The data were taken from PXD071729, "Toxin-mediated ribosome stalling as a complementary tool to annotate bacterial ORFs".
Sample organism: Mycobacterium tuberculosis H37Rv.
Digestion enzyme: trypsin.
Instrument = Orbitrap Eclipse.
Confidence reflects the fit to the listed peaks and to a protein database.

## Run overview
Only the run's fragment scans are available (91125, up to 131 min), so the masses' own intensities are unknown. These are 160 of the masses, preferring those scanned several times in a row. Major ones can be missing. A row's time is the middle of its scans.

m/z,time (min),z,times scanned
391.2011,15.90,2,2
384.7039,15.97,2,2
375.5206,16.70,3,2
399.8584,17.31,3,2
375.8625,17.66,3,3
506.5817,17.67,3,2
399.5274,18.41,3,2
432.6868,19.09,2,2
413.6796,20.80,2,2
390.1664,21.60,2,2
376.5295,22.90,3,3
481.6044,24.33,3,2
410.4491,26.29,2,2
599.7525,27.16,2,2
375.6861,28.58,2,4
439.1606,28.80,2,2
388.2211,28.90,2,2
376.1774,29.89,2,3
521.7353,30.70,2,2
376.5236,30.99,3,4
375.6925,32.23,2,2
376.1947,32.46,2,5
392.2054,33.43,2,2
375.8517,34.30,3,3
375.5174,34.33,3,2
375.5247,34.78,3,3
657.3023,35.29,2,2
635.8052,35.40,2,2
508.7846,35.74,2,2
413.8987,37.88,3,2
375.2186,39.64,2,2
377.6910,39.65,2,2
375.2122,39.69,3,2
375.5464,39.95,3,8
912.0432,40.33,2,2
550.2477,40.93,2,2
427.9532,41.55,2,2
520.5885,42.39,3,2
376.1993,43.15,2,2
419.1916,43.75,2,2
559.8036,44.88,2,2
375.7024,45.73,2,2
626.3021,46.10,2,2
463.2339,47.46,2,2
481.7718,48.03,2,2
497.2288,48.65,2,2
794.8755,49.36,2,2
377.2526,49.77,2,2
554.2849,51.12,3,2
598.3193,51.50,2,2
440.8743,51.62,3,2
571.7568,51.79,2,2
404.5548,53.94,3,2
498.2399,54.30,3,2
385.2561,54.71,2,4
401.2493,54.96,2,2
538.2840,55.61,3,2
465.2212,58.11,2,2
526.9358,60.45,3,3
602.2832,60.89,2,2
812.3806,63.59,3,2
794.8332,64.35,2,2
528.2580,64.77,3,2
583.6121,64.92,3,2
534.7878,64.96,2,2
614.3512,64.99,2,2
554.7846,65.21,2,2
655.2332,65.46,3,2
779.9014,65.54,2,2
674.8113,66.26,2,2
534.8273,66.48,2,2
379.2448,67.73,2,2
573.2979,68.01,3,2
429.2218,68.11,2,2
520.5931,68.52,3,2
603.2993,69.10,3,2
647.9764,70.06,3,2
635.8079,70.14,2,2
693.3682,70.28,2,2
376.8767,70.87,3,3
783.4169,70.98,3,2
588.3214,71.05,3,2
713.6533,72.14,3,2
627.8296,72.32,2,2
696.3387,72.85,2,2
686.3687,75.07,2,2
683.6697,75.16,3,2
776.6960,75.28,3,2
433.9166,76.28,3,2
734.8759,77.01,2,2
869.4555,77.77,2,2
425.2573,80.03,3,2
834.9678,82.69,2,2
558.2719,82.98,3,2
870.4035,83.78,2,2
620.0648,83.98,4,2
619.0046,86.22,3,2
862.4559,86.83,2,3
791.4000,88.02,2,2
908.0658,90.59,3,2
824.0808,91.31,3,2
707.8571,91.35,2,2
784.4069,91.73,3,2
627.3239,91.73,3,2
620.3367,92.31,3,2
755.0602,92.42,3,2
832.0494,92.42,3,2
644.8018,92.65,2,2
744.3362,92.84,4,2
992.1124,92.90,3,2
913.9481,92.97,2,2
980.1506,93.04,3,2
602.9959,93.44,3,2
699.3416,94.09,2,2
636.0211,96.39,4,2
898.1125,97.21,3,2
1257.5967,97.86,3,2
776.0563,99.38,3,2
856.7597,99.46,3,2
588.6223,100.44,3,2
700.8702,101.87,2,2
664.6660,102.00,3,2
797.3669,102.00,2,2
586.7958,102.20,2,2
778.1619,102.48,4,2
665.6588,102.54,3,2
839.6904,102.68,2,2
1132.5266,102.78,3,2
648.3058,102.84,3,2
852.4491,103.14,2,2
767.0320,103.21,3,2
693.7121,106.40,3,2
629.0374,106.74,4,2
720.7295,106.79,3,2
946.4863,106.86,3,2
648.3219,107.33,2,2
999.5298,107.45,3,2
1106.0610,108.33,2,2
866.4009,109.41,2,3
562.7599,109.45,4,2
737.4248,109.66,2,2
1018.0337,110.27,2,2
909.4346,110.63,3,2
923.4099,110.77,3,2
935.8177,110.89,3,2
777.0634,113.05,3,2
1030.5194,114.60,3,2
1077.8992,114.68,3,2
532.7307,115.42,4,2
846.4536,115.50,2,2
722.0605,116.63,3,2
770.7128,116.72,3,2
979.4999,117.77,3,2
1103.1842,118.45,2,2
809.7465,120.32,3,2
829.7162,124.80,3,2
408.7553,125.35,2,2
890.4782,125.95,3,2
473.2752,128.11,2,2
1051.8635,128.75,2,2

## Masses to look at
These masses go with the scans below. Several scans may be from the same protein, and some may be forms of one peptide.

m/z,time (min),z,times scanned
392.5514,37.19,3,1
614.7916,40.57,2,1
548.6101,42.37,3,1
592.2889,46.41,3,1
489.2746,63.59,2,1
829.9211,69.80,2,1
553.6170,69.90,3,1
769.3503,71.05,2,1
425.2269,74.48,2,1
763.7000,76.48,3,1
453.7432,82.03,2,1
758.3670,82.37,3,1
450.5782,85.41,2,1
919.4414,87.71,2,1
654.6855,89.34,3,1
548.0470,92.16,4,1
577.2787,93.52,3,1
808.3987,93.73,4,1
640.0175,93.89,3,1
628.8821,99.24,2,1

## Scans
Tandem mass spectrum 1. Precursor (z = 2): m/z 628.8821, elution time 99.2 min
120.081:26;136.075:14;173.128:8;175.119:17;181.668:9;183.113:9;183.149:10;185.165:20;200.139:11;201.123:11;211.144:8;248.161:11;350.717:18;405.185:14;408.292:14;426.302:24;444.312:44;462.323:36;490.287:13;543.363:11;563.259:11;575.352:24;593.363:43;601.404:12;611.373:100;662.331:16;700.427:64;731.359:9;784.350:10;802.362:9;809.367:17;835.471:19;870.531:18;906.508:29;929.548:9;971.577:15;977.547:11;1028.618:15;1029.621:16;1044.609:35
Interpretation: LVSDQISLLLR
Confidence in the match: high, 90%
Runners-up: none close
From: Mycolipanoate synthase (msl3, A0A089QRB9)
Fragment assignments: 1044.609 -> y9+ | 185.165 -> a2+ | 175.119 -> y1+ | 601.404 -> y5+
Probable co-eluting peptide: LSDDLGGGSLTGLPIIETK, 3+, precursor 629.34. Ions: 201.123 -> b2+ | 248.161 -> y2+ | 490.287 -> y4+ | 700.427 -> y6+ | 802.362 -> b9+ | 870.531 -> y8+ | 971.577 -> y9+

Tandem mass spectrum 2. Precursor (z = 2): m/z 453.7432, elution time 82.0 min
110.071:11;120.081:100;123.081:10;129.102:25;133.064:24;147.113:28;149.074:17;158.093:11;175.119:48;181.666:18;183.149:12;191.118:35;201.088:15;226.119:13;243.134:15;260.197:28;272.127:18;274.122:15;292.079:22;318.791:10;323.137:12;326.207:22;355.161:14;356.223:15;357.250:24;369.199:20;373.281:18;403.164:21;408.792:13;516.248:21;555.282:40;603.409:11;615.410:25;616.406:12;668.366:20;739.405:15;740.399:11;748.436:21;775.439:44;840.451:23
Interpretation: MC[Carbamidomethyl]IELLK
Confidence in the match: very high, 99%
Runners-up: none close
From: Molybdopterin synthase catalytic subunit 1 (moaE1, P9WJR3)
Fragment assignments: 775.439 -> y6+ | 260.197 -> y2+ | 147.113 -> y1+ | 129.102 -> y1-H2O+ | 615.410 -> y5+ | 292.079 -> b2+ | 373.281 -> y3+
Probable co-eluting peptide: FAEAVTAIWHGR, 3+, precursor 453.24. Ions: 175.119 -> y1+ | 369.199 -> y3+ | 555.282 -> y4+ | 668.366 -> y5+ | 739.405 -> y6+ | 840.451 -> y7+

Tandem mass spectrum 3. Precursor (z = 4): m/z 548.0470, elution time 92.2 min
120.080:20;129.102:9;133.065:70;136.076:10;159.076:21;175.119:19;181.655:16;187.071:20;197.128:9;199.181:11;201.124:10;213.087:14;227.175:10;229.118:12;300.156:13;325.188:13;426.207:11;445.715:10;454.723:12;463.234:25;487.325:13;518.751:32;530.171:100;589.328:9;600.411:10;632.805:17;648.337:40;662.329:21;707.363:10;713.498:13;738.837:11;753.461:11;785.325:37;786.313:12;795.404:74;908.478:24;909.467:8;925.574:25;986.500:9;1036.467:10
Interpretation: DRHANLGSGQIDPDLLVAAVK
Confidence in the match: high, 90%
Runners-up: none close
From: Probable endonuclease 4 (end, P9WQ13)
Fragment assignments: 518.751 -> b10++ | 925.574 -> y9+ | 632.805 -> b12++ | 487.325 -> y5+ | 713.498 -> y7+ | 454.723 -> b9++ | 426.207 -> b8++ | 738.837 -> b14++ | 707.363 -> b6+ | 600.411 -> y6+ | 445.715 -> b9-H2O++ | 129.102 -> y1-H2O+

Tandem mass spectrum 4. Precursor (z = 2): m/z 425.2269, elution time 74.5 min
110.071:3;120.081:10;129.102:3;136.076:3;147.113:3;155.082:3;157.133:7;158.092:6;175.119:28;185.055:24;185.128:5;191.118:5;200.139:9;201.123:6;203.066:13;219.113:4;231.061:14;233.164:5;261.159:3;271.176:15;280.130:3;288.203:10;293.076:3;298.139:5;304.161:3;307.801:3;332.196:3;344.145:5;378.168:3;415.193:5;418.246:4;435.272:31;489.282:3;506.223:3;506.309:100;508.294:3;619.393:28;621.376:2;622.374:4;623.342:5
Interpretation: DDIAFLR
Confidence in the match: very high, 99%
Runners-up: none close
From: Probable endonuclease 4 (end, P9WQ13)
Fragment assignments: 506.309 -> y4+ | 435.272 -> y3+ | 175.119 -> y1+ | 619.393 -> y5+ | 271.176 -> y2-NH3+ | 231.061 -> b2+ | 203.066 -> a2+ | 120.081 -> imm. F | 288.203 -> y2+ | 157.133 -> IA-CO internal | 158.092 -> y1-NH3+ | 233.164 -> FL-CO internal | 344.145 -> b3+ | 185.128 -> IA internal | 191.118 -> AF-CO internal | 219.113 -> AF internal | 418.246 -> y3-NH3+ | 489.282 -> y4-NH3+ | 332.196 -> IAF internal | 261.159 -> FL internal

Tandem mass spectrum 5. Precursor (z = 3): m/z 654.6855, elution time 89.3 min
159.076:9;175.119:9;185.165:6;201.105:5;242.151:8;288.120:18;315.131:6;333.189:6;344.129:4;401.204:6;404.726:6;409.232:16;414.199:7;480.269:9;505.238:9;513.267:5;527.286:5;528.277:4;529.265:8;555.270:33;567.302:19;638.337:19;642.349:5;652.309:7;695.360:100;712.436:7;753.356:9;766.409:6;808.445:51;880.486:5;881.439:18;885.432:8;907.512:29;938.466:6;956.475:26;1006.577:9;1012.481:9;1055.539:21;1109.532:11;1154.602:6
Interpretation: TGELQIGDAAVVIGASAPHR
Confidence in the match: very high, 99%
Runners-up: none close
From: Molybdopterin synthase catalytic subunit 1 (moaE1, P9WJR3)
Fragment assignments: 695.360 -> y7+ | 808.445 -> y8+ | 907.512 -> y9+ | 956.475 -> b10+ | 1055.539 -> b11+ | 638.337 -> y6+ | 567.302 -> y5+ | 288.120 -> b3+ | 409.232 -> y3+ | 480.269 -> y4+ | 1006.577 -> y10+ | 175.119 -> y1+ | 159.076 -> b2+ | 529.265 -> b5+ | 885.432 -> b9+ | 242.151 -> LQ internal | 414.199 -> QIGD internal | 401.204 -> b4+ | 938.466 -> b10-H2O+ | 404.726 -> y8++ | 1154.602 -> b12+ | 315.131 -> GDAA internal | 642.349 -> b6+
Probable co-eluting peptide: LSPMDLESVYR, 2+, precursor 655.33. Ions: 766.409 -> y6+ | 881.439 -> y7+ | 1012.481 -> y8+ | 1109.532 -> y9+

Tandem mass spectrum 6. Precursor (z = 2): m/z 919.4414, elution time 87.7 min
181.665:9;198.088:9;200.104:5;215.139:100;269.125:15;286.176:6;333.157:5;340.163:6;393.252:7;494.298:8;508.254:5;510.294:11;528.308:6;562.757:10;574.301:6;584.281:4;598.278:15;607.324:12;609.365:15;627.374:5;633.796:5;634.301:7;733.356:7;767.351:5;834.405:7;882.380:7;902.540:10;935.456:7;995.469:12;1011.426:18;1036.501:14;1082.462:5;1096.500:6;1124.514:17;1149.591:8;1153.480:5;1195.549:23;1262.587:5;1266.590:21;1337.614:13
Interpretation: GLAEHVC[Carbamidomethyl]DELAAAQSAPV
Confidence in the match: very high, 99%
Runners-up: none close
From: Mycolipanoate synthase (msl3, A0A089QRB9)
Fragment assignments: 215.139 -> y2+ | 1195.549 -> b11+ | 1266.590 -> b12+ | 1011.426 -> b9+ | 1124.514 -> b10+ | 598.278 -> b11++ | 1337.614 -> b13+ | 607.324 -> b6+ | 562.757 -> b10++ | 882.380 -> b8+ | 634.301 -> b12++ 13C | 286.176 -> y3+ | 633.796 -> b12++ | 508.254 -> b5+ | 767.351 -> b7+ | 200.104 -> AQ internal

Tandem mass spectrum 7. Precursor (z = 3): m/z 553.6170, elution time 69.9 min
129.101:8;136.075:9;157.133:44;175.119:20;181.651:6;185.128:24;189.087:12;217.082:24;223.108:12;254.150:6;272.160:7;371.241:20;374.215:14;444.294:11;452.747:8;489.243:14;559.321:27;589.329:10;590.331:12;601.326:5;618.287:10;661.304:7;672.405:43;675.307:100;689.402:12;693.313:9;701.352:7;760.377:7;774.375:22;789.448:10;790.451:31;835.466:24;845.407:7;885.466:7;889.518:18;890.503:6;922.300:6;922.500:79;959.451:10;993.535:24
Interpretation: ALSTLDVNAVGEDAQR
Confidence in the match: very high, 99%
Runners-up: none close
From: Uncharacterized protein Rv0036c (Rv0036c, P9WM91)
Fragment assignments: 675.307 -> y6+ | 157.133 -> a2+ | 185.128 -> b2+ | 774.375 -> y7+ | 175.119 -> y1+ | 374.215 -> y3+ | 489.243 -> y4+ | 959.451 -> y9+ | 618.287 -> y5+ | 885.466 -> b9+ | 845.407 -> y8+ | 272.160 -> b3+ | 254.150 -> b3-H2O+ | 601.326 -> b6+

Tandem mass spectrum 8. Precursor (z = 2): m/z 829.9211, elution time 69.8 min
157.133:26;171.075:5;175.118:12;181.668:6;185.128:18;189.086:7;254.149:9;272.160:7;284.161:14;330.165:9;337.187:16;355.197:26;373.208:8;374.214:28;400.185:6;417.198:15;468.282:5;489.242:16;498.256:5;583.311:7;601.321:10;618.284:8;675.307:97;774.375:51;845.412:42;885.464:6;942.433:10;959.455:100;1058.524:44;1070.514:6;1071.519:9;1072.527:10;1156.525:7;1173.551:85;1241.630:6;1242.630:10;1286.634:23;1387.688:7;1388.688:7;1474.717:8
Same neutral mass as scan 7, at another charge and at about the same time. The peaks in common include scan 7's y1+, y3+, y4+, y5+, y6+, y7+, y8+ and y9+.
Interpretation: ALSTLDVNAVGEDAQR
Confidence in the match: very high, 99%
Runners-up: none close
From: Uncharacterized protein Rv0036c (Rv0036c, P9WM91)
Fragment assignments: 959.455 -> y9+ | 675.307 -> y6+ | 1173.551 -> y11+ | 774.375 -> y7+ | 1058.524 -> y10+ | 845.412 -> y8+ | 374.214 -> y3+ | 157.133 -> a2+ | 355.197 -> b4-H2O+ | 1286.634 -> y12+ | 185.128 -> b2+ | 489.242 -> y4+ | 417.198 -> STLD internal | 175.118 -> y1+ | 942.433 -> y9-NH3+ | 601.321 -> b6+ | 330.165 -> TLD internal | 254.149 -> b3-H2O+ | 1474.717 -> y14+ | 618.284 -> y5+ | 373.208 -> b4+ | 1388.688 -> y13+ 13C | 272.160 -> b3+ | 189.086 -> ST internal | 1156.525 -> y11-NH3+ | 1387.688 -> y13+ | 583.311 -> b6-H2O+ | 400.185 -> DVNA internal | 885.464 -> b9+ | 171.075 -> ST-H2O internal | 468.282 -> b5-H2O+

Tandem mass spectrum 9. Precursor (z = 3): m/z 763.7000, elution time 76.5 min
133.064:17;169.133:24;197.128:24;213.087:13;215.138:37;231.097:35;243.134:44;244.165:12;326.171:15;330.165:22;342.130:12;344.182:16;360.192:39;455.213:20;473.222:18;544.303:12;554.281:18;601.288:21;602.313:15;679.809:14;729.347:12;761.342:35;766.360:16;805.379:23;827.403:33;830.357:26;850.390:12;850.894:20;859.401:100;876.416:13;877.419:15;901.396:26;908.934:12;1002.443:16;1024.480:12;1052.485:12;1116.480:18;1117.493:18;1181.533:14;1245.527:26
Interpretation: LETEVPVYLENTAGGDHAM[Oxidation]AR
Confidence in the match: very high, 99%
Runners-up: none close
From: Probable endonuclease 4 (end, P9WQ13)
Fragment assignments: 859.401 -> y16++ | 243.134 -> b2+ | 360.192 -> PVY internal | 215.138 -> a2+ | 231.097 -> ET internal | 761.342 -> y14++ | 827.403 -> y16-CH4SO++ | 830.357 -> y8+ | 1245.527 -> y12+ | 901.396 -> y9+ | 169.133 -> VP-CO internal | 197.128 -> VP internal | 330.165 -> TEV internal | 601.288 -> y5+ | 850.894 -> y16-NH3++ | 455.213 -> b4-H2O+ | 1117.493 -> y11+ 13C | 554.281 -> b5-H2O+ | 1116.480 -> y11+ | 473.222 -> b4+ | 766.360 -> y8-CH4SO+ | 344.182 -> b3+ | 1002.443 -> y10+ | 326.171 -> b3-H2O+ | 679.809 -> y13++ | 1181.533 -> y12-CH4SO+ | 213.087 -> ET-H2O internal | 850.390 -> y16-H2O++ | 908.934 -> y17++ | 1052.485 -> y11-CH4SO+ | 729.347 -> y14-CH4SO++

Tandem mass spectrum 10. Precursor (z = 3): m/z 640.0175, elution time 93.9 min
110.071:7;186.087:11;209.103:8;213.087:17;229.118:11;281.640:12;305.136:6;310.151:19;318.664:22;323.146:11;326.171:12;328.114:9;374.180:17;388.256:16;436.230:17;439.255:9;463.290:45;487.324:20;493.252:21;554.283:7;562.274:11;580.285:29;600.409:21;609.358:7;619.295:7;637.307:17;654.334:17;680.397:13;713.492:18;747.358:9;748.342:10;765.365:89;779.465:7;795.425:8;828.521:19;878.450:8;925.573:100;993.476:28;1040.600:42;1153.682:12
Against scan 3, this peptide measures about 271.13 Da lighter. Shared peaks include that scan's y5+, y6+, y7+ and y9+. Moved by the same mass: scan 3's b6+ to 436.230 (b4+ here).
Interpretation: HANLGSGQIDPDLLVAAVK
Confidence in the match: very high, 99%
Runners-up: none close
From: Probable endonuclease 4 (end, P9WQ13)
Fragment assignments: 925.573 -> y9+ | 765.365 -> b8+ | 463.290 -> y9++ | 1040.600 -> y10+ | 580.285 -> b6+ | 993.476 -> b10+ | 493.252 -> b5+ | 600.409 -> y6+ | 487.324 -> y5+ | 828.521 -> y8+ | 310.151 -> b7-H2O++ | 713.492 -> y7+ | 213.087 -> DP internal | 374.180 -> b8-H2O++ | 637.307 -> b7+ | 436.230 -> b4+ | 388.256 -> y4+ | 281.640 -> b6-H2O++ | 326.171 -> IDP internal | 1153.682 -> y11+ | 186.087 -> AN internal | 562.274 -> b6-H2O+ | 323.146 -> b3+ | 229.118 -> ID internal | 748.342 -> b8-NH3+ | 328.114 -> DPD internal | 439.255 -> PDLL internal | 747.358 -> b8-H2O+ | 878.450 -> b9+ | 209.103 -> b2+ | 609.358 -> PDLLVA internal | 619.295 -> b7-H2O+ | 110.071 -> imm. H | 305.136 -> b3-H2O+

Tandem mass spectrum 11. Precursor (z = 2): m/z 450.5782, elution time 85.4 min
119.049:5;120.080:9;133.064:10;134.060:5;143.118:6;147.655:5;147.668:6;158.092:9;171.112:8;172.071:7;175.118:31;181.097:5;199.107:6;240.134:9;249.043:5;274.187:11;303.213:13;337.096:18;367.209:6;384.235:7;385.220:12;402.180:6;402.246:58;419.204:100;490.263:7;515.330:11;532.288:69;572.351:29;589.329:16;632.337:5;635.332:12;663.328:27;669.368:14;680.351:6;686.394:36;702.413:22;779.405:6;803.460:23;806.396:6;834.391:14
Interpretation: none found
Some peaks fit a peptide that may have been co-isolated: RFDLMNGIQVR, 3+, precursor 450.24. Ions: 175.118 -> y1+ | 274.187 -> y2+ | 402.246 -> y3+ | 419.204 -> b3+ | 515.330 -> y4+ | 532.288 -> b4+ | 572.351 -> y5+ | 663.328 -> b5+ | 686.394 -> y6+ | 834.391 -> b7+

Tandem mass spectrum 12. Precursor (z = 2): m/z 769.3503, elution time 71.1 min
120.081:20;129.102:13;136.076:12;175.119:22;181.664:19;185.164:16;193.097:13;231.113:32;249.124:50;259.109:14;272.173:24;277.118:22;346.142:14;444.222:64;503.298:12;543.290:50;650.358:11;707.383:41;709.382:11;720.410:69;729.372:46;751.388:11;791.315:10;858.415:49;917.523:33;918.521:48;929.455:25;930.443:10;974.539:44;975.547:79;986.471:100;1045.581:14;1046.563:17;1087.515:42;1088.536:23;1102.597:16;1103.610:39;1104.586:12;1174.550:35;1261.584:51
Interpretation: EFSSTGAEWVGDRP
Confidence in the match: very high, 99%
Runners-up: none close
From: Molybdopterin synthase catalytic subunit 1 (moaE1, P9WJR3)
Fragment assignments: 986.471 -> y9+ | 444.222 -> y4+ | 1261.584 -> y12+ | 249.124 -> a2+ | 543.290 -> y5+ | 858.415 -> y7+ | 729.372 -> y6+ | 1087.515 -> y10+ | 1174.550 -> y11+ | 929.455 -> y8+ | 272.173 -> y2+ | 277.118 -> b2+ | 120.081 -> imm. F | 346.142 -> b3-H2O+ | 259.109 -> b2-H2O+ | 791.315 -> b8-H2O+
Probable co-eluting peptide: ASDC[Carbamidomethyl]GAGPIGFAGTVR, 2+, precursor 768.37. Ions: 175.119 -> y1+ | 503.298 -> y5+ | 707.383 -> y7+ | 917.523 -> y9+ | 974.539 -> y10+ | 1045.581 -> y11+ | 1102.597 -> y12+

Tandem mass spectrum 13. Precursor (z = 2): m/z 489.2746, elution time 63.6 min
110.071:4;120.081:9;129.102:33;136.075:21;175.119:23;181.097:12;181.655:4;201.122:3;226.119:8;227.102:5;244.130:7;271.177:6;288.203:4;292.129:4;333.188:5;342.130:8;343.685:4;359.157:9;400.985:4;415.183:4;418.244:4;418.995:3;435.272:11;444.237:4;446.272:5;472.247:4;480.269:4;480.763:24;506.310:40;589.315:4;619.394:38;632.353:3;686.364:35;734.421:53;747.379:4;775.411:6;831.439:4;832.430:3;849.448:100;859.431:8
Against scan 4, this peptide measures about 128.10 Da heavier. The peaks in common include that scan's y1+, y2+, y3+, y4+ and y5+. Shifted by that mass: scan 4's b2+ to 359.157 (b3+ here).
Interpretation: KDDIAFLR
Confidence in the match: very high, 99%
Runners-up: none close
From: Probable endonuclease 4 (end, P9WQ13)
Fragment assignments: 849.448 -> y7+ | 734.421 -> y6+ | 506.310 -> y4+ | 619.394 -> y5+ | 480.763 -> precursor-NH3++ | 175.119 -> y1+ | 435.272 -> y3+ | 359.157 -> b3+ | 120.081 -> imm. F | 342.130 -> b3-NH3+ | 226.119 -> b2-H2O+ | 244.130 -> b2+ | 271.177 -> y2-NH3+ | 227.102 -> b2-NH3+ | 288.203 -> y2+ | 418.244 -> y3-NH3+ | 415.183 -> DDIA internal | 831.439 -> y7-H2O+ | 480.269 -> precursor-H2O++ | 832.430 -> y7-NH3+

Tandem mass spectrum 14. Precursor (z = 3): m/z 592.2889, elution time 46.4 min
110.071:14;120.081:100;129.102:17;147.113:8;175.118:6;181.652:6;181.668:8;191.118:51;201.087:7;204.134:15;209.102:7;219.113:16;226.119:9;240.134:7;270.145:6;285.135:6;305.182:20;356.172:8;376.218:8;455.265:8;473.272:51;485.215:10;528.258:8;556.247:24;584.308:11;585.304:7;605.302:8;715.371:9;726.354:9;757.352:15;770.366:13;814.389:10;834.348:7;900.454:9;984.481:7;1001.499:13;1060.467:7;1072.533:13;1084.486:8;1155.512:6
Interpretation: FAEAFHATGQNQPATGK
Confidence in the match: very high, 99%
Runners-up: none close
From: Mycolipanoate synthase (msl3, A0A089QRB9)
Fragment assignments: 120.081 -> imm. F | 191.118 -> a2+ | 473.272 -> y5+ | 305.182 -> y3+ | 129.102 -> y1-H2O+ | 219.113 -> b2+ | 204.134 -> y2+ | 110.071 -> imm. H | 1072.533 -> y11+ | 1001.499 -> y10+ | 770.366 -> y15-NH3++ | 584.308 -> y6-NH3+ | 814.389 -> y16++ | 485.215 -> EAFH internal | 226.119 -> QP internal | 900.454 -> y9+ | 715.371 -> y7+ | 455.265 -> y5-H2O+ | 376.218 -> y4+ | 356.172 -> AFH internal | 605.302 -> y12++ | 147.113 -> y1+ | 528.258 -> y11-NH3++ | 209.102 -> HA internal | 984.481 -> y10-NH3+ | 201.087 -> AE internal | 285.135 -> FH internal | 270.145 -> PAT internal

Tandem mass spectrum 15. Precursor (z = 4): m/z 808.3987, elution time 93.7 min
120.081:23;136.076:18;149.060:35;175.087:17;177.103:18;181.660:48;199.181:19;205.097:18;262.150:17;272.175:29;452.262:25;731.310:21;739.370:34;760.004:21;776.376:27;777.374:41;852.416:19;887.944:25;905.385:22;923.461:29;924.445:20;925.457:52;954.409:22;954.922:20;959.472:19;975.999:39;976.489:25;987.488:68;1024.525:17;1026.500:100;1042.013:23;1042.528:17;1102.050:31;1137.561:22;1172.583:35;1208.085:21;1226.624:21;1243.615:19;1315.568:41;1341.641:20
Interpretation: ILQETC[Carbamidomethyl]AAAADIGAAAVIVHGGHVADDNDIDK
Confidence in the match: high, 90%
Runners-up: none close
From: Probable endonuclease 4 (end, P9WQ13)
Fragment assignments: 987.488 -> y20++ | 1172.583 -> y24++ | 923.461 -> y18++ | 887.944 -> y17++ | 905.385 -> y8+ | 1208.085 -> y25++ | 199.181 -> a2+ | 852.416 -> y16++ | 1243.615 -> y26++ | 959.472 -> y29+++
Probable co-eluting peptide: GFADSLTWSQVYSR, 2+, precursor 808.89. Ions: 205.097 -> b2+ | 262.150 -> y2+ | 739.370 -> y6+ | 925.457 -> y7+ | 1026.500 -> y8+ | 1226.624 -> y10+ | 1341.641 -> y11+

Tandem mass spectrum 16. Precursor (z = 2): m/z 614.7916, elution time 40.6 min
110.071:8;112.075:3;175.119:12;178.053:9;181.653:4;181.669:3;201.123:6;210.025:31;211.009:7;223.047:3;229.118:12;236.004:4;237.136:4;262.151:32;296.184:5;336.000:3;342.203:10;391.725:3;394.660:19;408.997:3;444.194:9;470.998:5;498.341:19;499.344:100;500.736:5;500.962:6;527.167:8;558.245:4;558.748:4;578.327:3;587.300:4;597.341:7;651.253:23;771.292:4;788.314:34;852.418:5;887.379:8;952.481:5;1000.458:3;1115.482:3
Interpretation: IDLVHC[Carbamidomethyl]NDSR
Confidence in the match: very high, 99%
Runners-up: none close
From: Probable endonuclease 4 (end, P9WQ13)
Fragment assignments: 788.314 -> y6+ | 262.151 -> y2+ | 651.253 -> y5+ | 394.660 -> y6++ | 175.119 -> y1+ | 229.118 -> b2+ | 342.203 -> b3+ | 444.194 -> y7++ | 527.167 -> HC[Carbamidomethyl]ND internal | 887.379 -> y7+ | 110.071 -> imm. H | 201.123 -> a2+ | 500.736 -> y8++ | 558.748 -> y9++ 13C | 237.136 -> VH internal | 558.245 -> y9++ | 771.292 -> y6-NH3+ | 1115.482 -> y9+ | 1000.458 -> y8+ | 578.327 -> b5+

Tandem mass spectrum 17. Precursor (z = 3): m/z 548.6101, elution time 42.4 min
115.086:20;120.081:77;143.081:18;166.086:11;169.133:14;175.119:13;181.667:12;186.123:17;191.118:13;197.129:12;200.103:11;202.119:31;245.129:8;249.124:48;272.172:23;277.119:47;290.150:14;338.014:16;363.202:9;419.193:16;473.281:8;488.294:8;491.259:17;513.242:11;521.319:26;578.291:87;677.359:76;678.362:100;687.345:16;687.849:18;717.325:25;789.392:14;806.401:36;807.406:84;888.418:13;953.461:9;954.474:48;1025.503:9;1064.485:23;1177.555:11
Interpretation: AAGAPVIC[Carbamidomethyl]ETADQGRK
Confidence in the match: high, 90%
Runners-up: none close
From: Probable endonuclease 4 (end, P9WQ13)
Fragment assignments: 1064.485 -> y9+ | 115.086 -> a2+ | 687.849 -> y12++ 13C | 143.081 -> b2+ | 687.345 -> y12++ | 200.103 -> b3+ | 1177.555 -> y10+ | 488.294 -> y4+

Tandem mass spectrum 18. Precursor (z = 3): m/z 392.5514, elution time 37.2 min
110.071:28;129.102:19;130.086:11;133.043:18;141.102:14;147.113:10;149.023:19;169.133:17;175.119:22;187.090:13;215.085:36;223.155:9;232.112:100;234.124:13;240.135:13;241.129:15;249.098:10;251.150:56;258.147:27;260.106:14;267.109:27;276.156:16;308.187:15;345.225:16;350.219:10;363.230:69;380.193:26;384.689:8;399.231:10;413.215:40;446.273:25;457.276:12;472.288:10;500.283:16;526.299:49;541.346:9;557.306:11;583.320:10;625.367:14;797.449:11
Interpretation: TRIETETGIR
Confidence in the match: high, 90%
Runners-up: none close
From: Mycolipanoate synthase (msl3, A0A089QRB9) (or a close relative)
Fragment assignments: 446.273 -> y4+ | 175.119 -> y1+ | 345.225 -> y3+ | 500.283 -> b4+ | 241.129 -> b2-NH3+ | 557.306 -> y5-H2O+ | 472.288 -> a4+ | 583.320 -> b5-H2O+

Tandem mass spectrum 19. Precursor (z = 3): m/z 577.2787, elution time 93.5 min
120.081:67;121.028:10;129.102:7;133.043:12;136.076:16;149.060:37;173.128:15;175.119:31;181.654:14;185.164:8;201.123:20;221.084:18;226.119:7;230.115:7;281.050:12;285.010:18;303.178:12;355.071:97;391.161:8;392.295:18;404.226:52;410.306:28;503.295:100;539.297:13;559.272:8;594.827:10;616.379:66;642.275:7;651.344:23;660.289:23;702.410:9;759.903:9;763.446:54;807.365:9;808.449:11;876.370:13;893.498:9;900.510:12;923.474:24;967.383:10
Interpretation: VTGSAEDFC[Carbamidomethyl]FLVTQR
Confidence in the match: very high, 99%
Runners-up: none close
From: Uncharacterized protein Rv0036c (Rv0036c, P9WM91)
Fragment assignments: 503.295 -> y4+ | 120.081 -> imm. F | 616.379 -> y5+ | 763.446 -> y6+ | 404.226 -> y3+ | 175.119 -> y1+ | 923.474 -> y7+ | 660.289 -> b7+ | 201.123 -> b2+ | 173.128 -> a2+ | 303.178 -> y2+ | 133.043 -> imm. C(cam) | 967.383 -> b9+ | 642.275 -> b7-H2O+ | 230.115 -> TQ internal

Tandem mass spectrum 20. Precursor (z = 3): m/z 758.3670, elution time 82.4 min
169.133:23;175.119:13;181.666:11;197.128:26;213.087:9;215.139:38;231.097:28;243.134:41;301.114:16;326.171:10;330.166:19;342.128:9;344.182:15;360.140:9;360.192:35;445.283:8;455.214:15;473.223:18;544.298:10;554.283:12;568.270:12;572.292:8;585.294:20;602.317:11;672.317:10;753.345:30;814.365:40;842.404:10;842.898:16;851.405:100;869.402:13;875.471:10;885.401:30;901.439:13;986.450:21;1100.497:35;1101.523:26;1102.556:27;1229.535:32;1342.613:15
Compared with scan 9, this peptide measures about 16.00 Da lighter. Recurring here: scan 9's b2+, b3+ and b4+. Moved by the same mass: scan 9's y5+ to 585.294, y8+ to 814.365, y9+ to 885.401, y10+ to 986.450, y11+ to 1100.497.
Interpretation: LETEVPVYLENTAGGDHAMAR
Confidence in the match: very high, 99%
Runners-up: none close
From: Probable endonuclease 4 (end, P9WQ13)
Fragment assignments: 851.405 -> y16++ | 243.134 -> b2+ | 814.365 -> y8+ | 215.139 -> a2+ | 360.192 -> PVY internal | 1100.497 -> y11+ | 1229.535 -> y12+ | 753.345 -> y14++ | 885.401 -> y9+ | 231.097 -> ET internal | 197.128 -> VP internal | 169.133 -> VP-CO internal | 986.450 -> y10+ | 585.294 -> y5+ | 330.166 -> TEV internal | 473.223 -> b4+ | 301.114 -> AGGD internal | 842.898 -> y16-NH3++ | 1342.613 -> y13+ | 455.214 -> b4-H2O+ | 344.182 -> b3+ | 175.119 -> y1+ | 554.283 -> b5-H2O+ | 568.270 -> y5-NH3+ | 602.317 -> PVYLE internal | 326.171 -> b3-H2O+ | 544.298 -> a5+ | 842.404 -> y16-H2O++ | 213.087 -> ET-H2O internal | 360.140 -> ETE internal | 342.128 -> ETE-H2O internal | 572.292 -> b5+

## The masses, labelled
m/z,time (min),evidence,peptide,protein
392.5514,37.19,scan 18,TRIETETGIR,msl3 (or a close relative)
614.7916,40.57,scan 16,IDLVHC[Carbamidomethyl]NDSR,end
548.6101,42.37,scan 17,AAGAPVIC[Carbamidomethyl]ETADQGRK,end
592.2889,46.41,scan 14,FAEAFHATGQNQPATGK,msl3
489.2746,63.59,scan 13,KDDIAFLR,end
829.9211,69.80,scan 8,ALSTLDVNAVGEDAQR,Rv0036c
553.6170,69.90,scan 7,ALSTLDVNAVGEDAQR,Rv0036c
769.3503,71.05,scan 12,EFSSTGAEWVGDRP,moaE1
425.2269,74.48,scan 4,DDIAFLR,end
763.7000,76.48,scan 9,LETEVPVYLENTAGGDHAM[Oxidation]AR,end
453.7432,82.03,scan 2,MC[Carbamidomethyl]IELLK,moaE1
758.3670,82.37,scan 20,LETEVPVYLENTAGGDHAMAR,end
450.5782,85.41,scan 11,no label,-
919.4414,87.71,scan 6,GLAEHVC[Carbamidomethyl]DELAAAQSAPV,msl3
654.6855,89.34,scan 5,TGELQIGDAAVVIGASAPHR,moaE1
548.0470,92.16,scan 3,DRHANLGSGQIDPDLLVAAVK,end
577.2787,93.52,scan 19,VTGSAEDFC[Carbamidomethyl]FLVTQR,Rv0036c
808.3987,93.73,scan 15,ILQETC[Carbamidomethyl]AAAADIGAAAVIVHGGHVADDNDIDK,end
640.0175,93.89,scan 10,HANLGSGQIDPDLLVAAVK,end
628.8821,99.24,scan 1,LVSDQISLLLR,msl3

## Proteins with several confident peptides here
- Scans 1, 6, 14 and 18: 4 peptides of Mycolipanoate synthase (msl3, A0A089QRB9). These scans cover residues 1978-1994, 2014-2024, 2048-2057 and 2068-2085 of its 2085 residues. 1 of the peptides could also come from a close relative.
- Scans 2, 5 and 12: 3 peptides of Molybdopterin synthase catalytic subunit 1 (moaE1, P9WJR3). These scans cover residues 91-110, 119-125 and 134-147 of its 147 residues.
- Scans 3, 4, 9, 10, 13, 15, 16, 17 and 20: 8 peptides of Probable endonuclease 4 (end, P9WQ13). These scans cover residues 77-108, 120-140, 187-196 and 204-247 of its 252 residues.
- Scans 7, 8 and 19: 2 peptides of Uncharacterized protein Rv0036c (Rv0036c, P9WM91). These scans cover residues 210-224 and 226-241 of its 257 residues.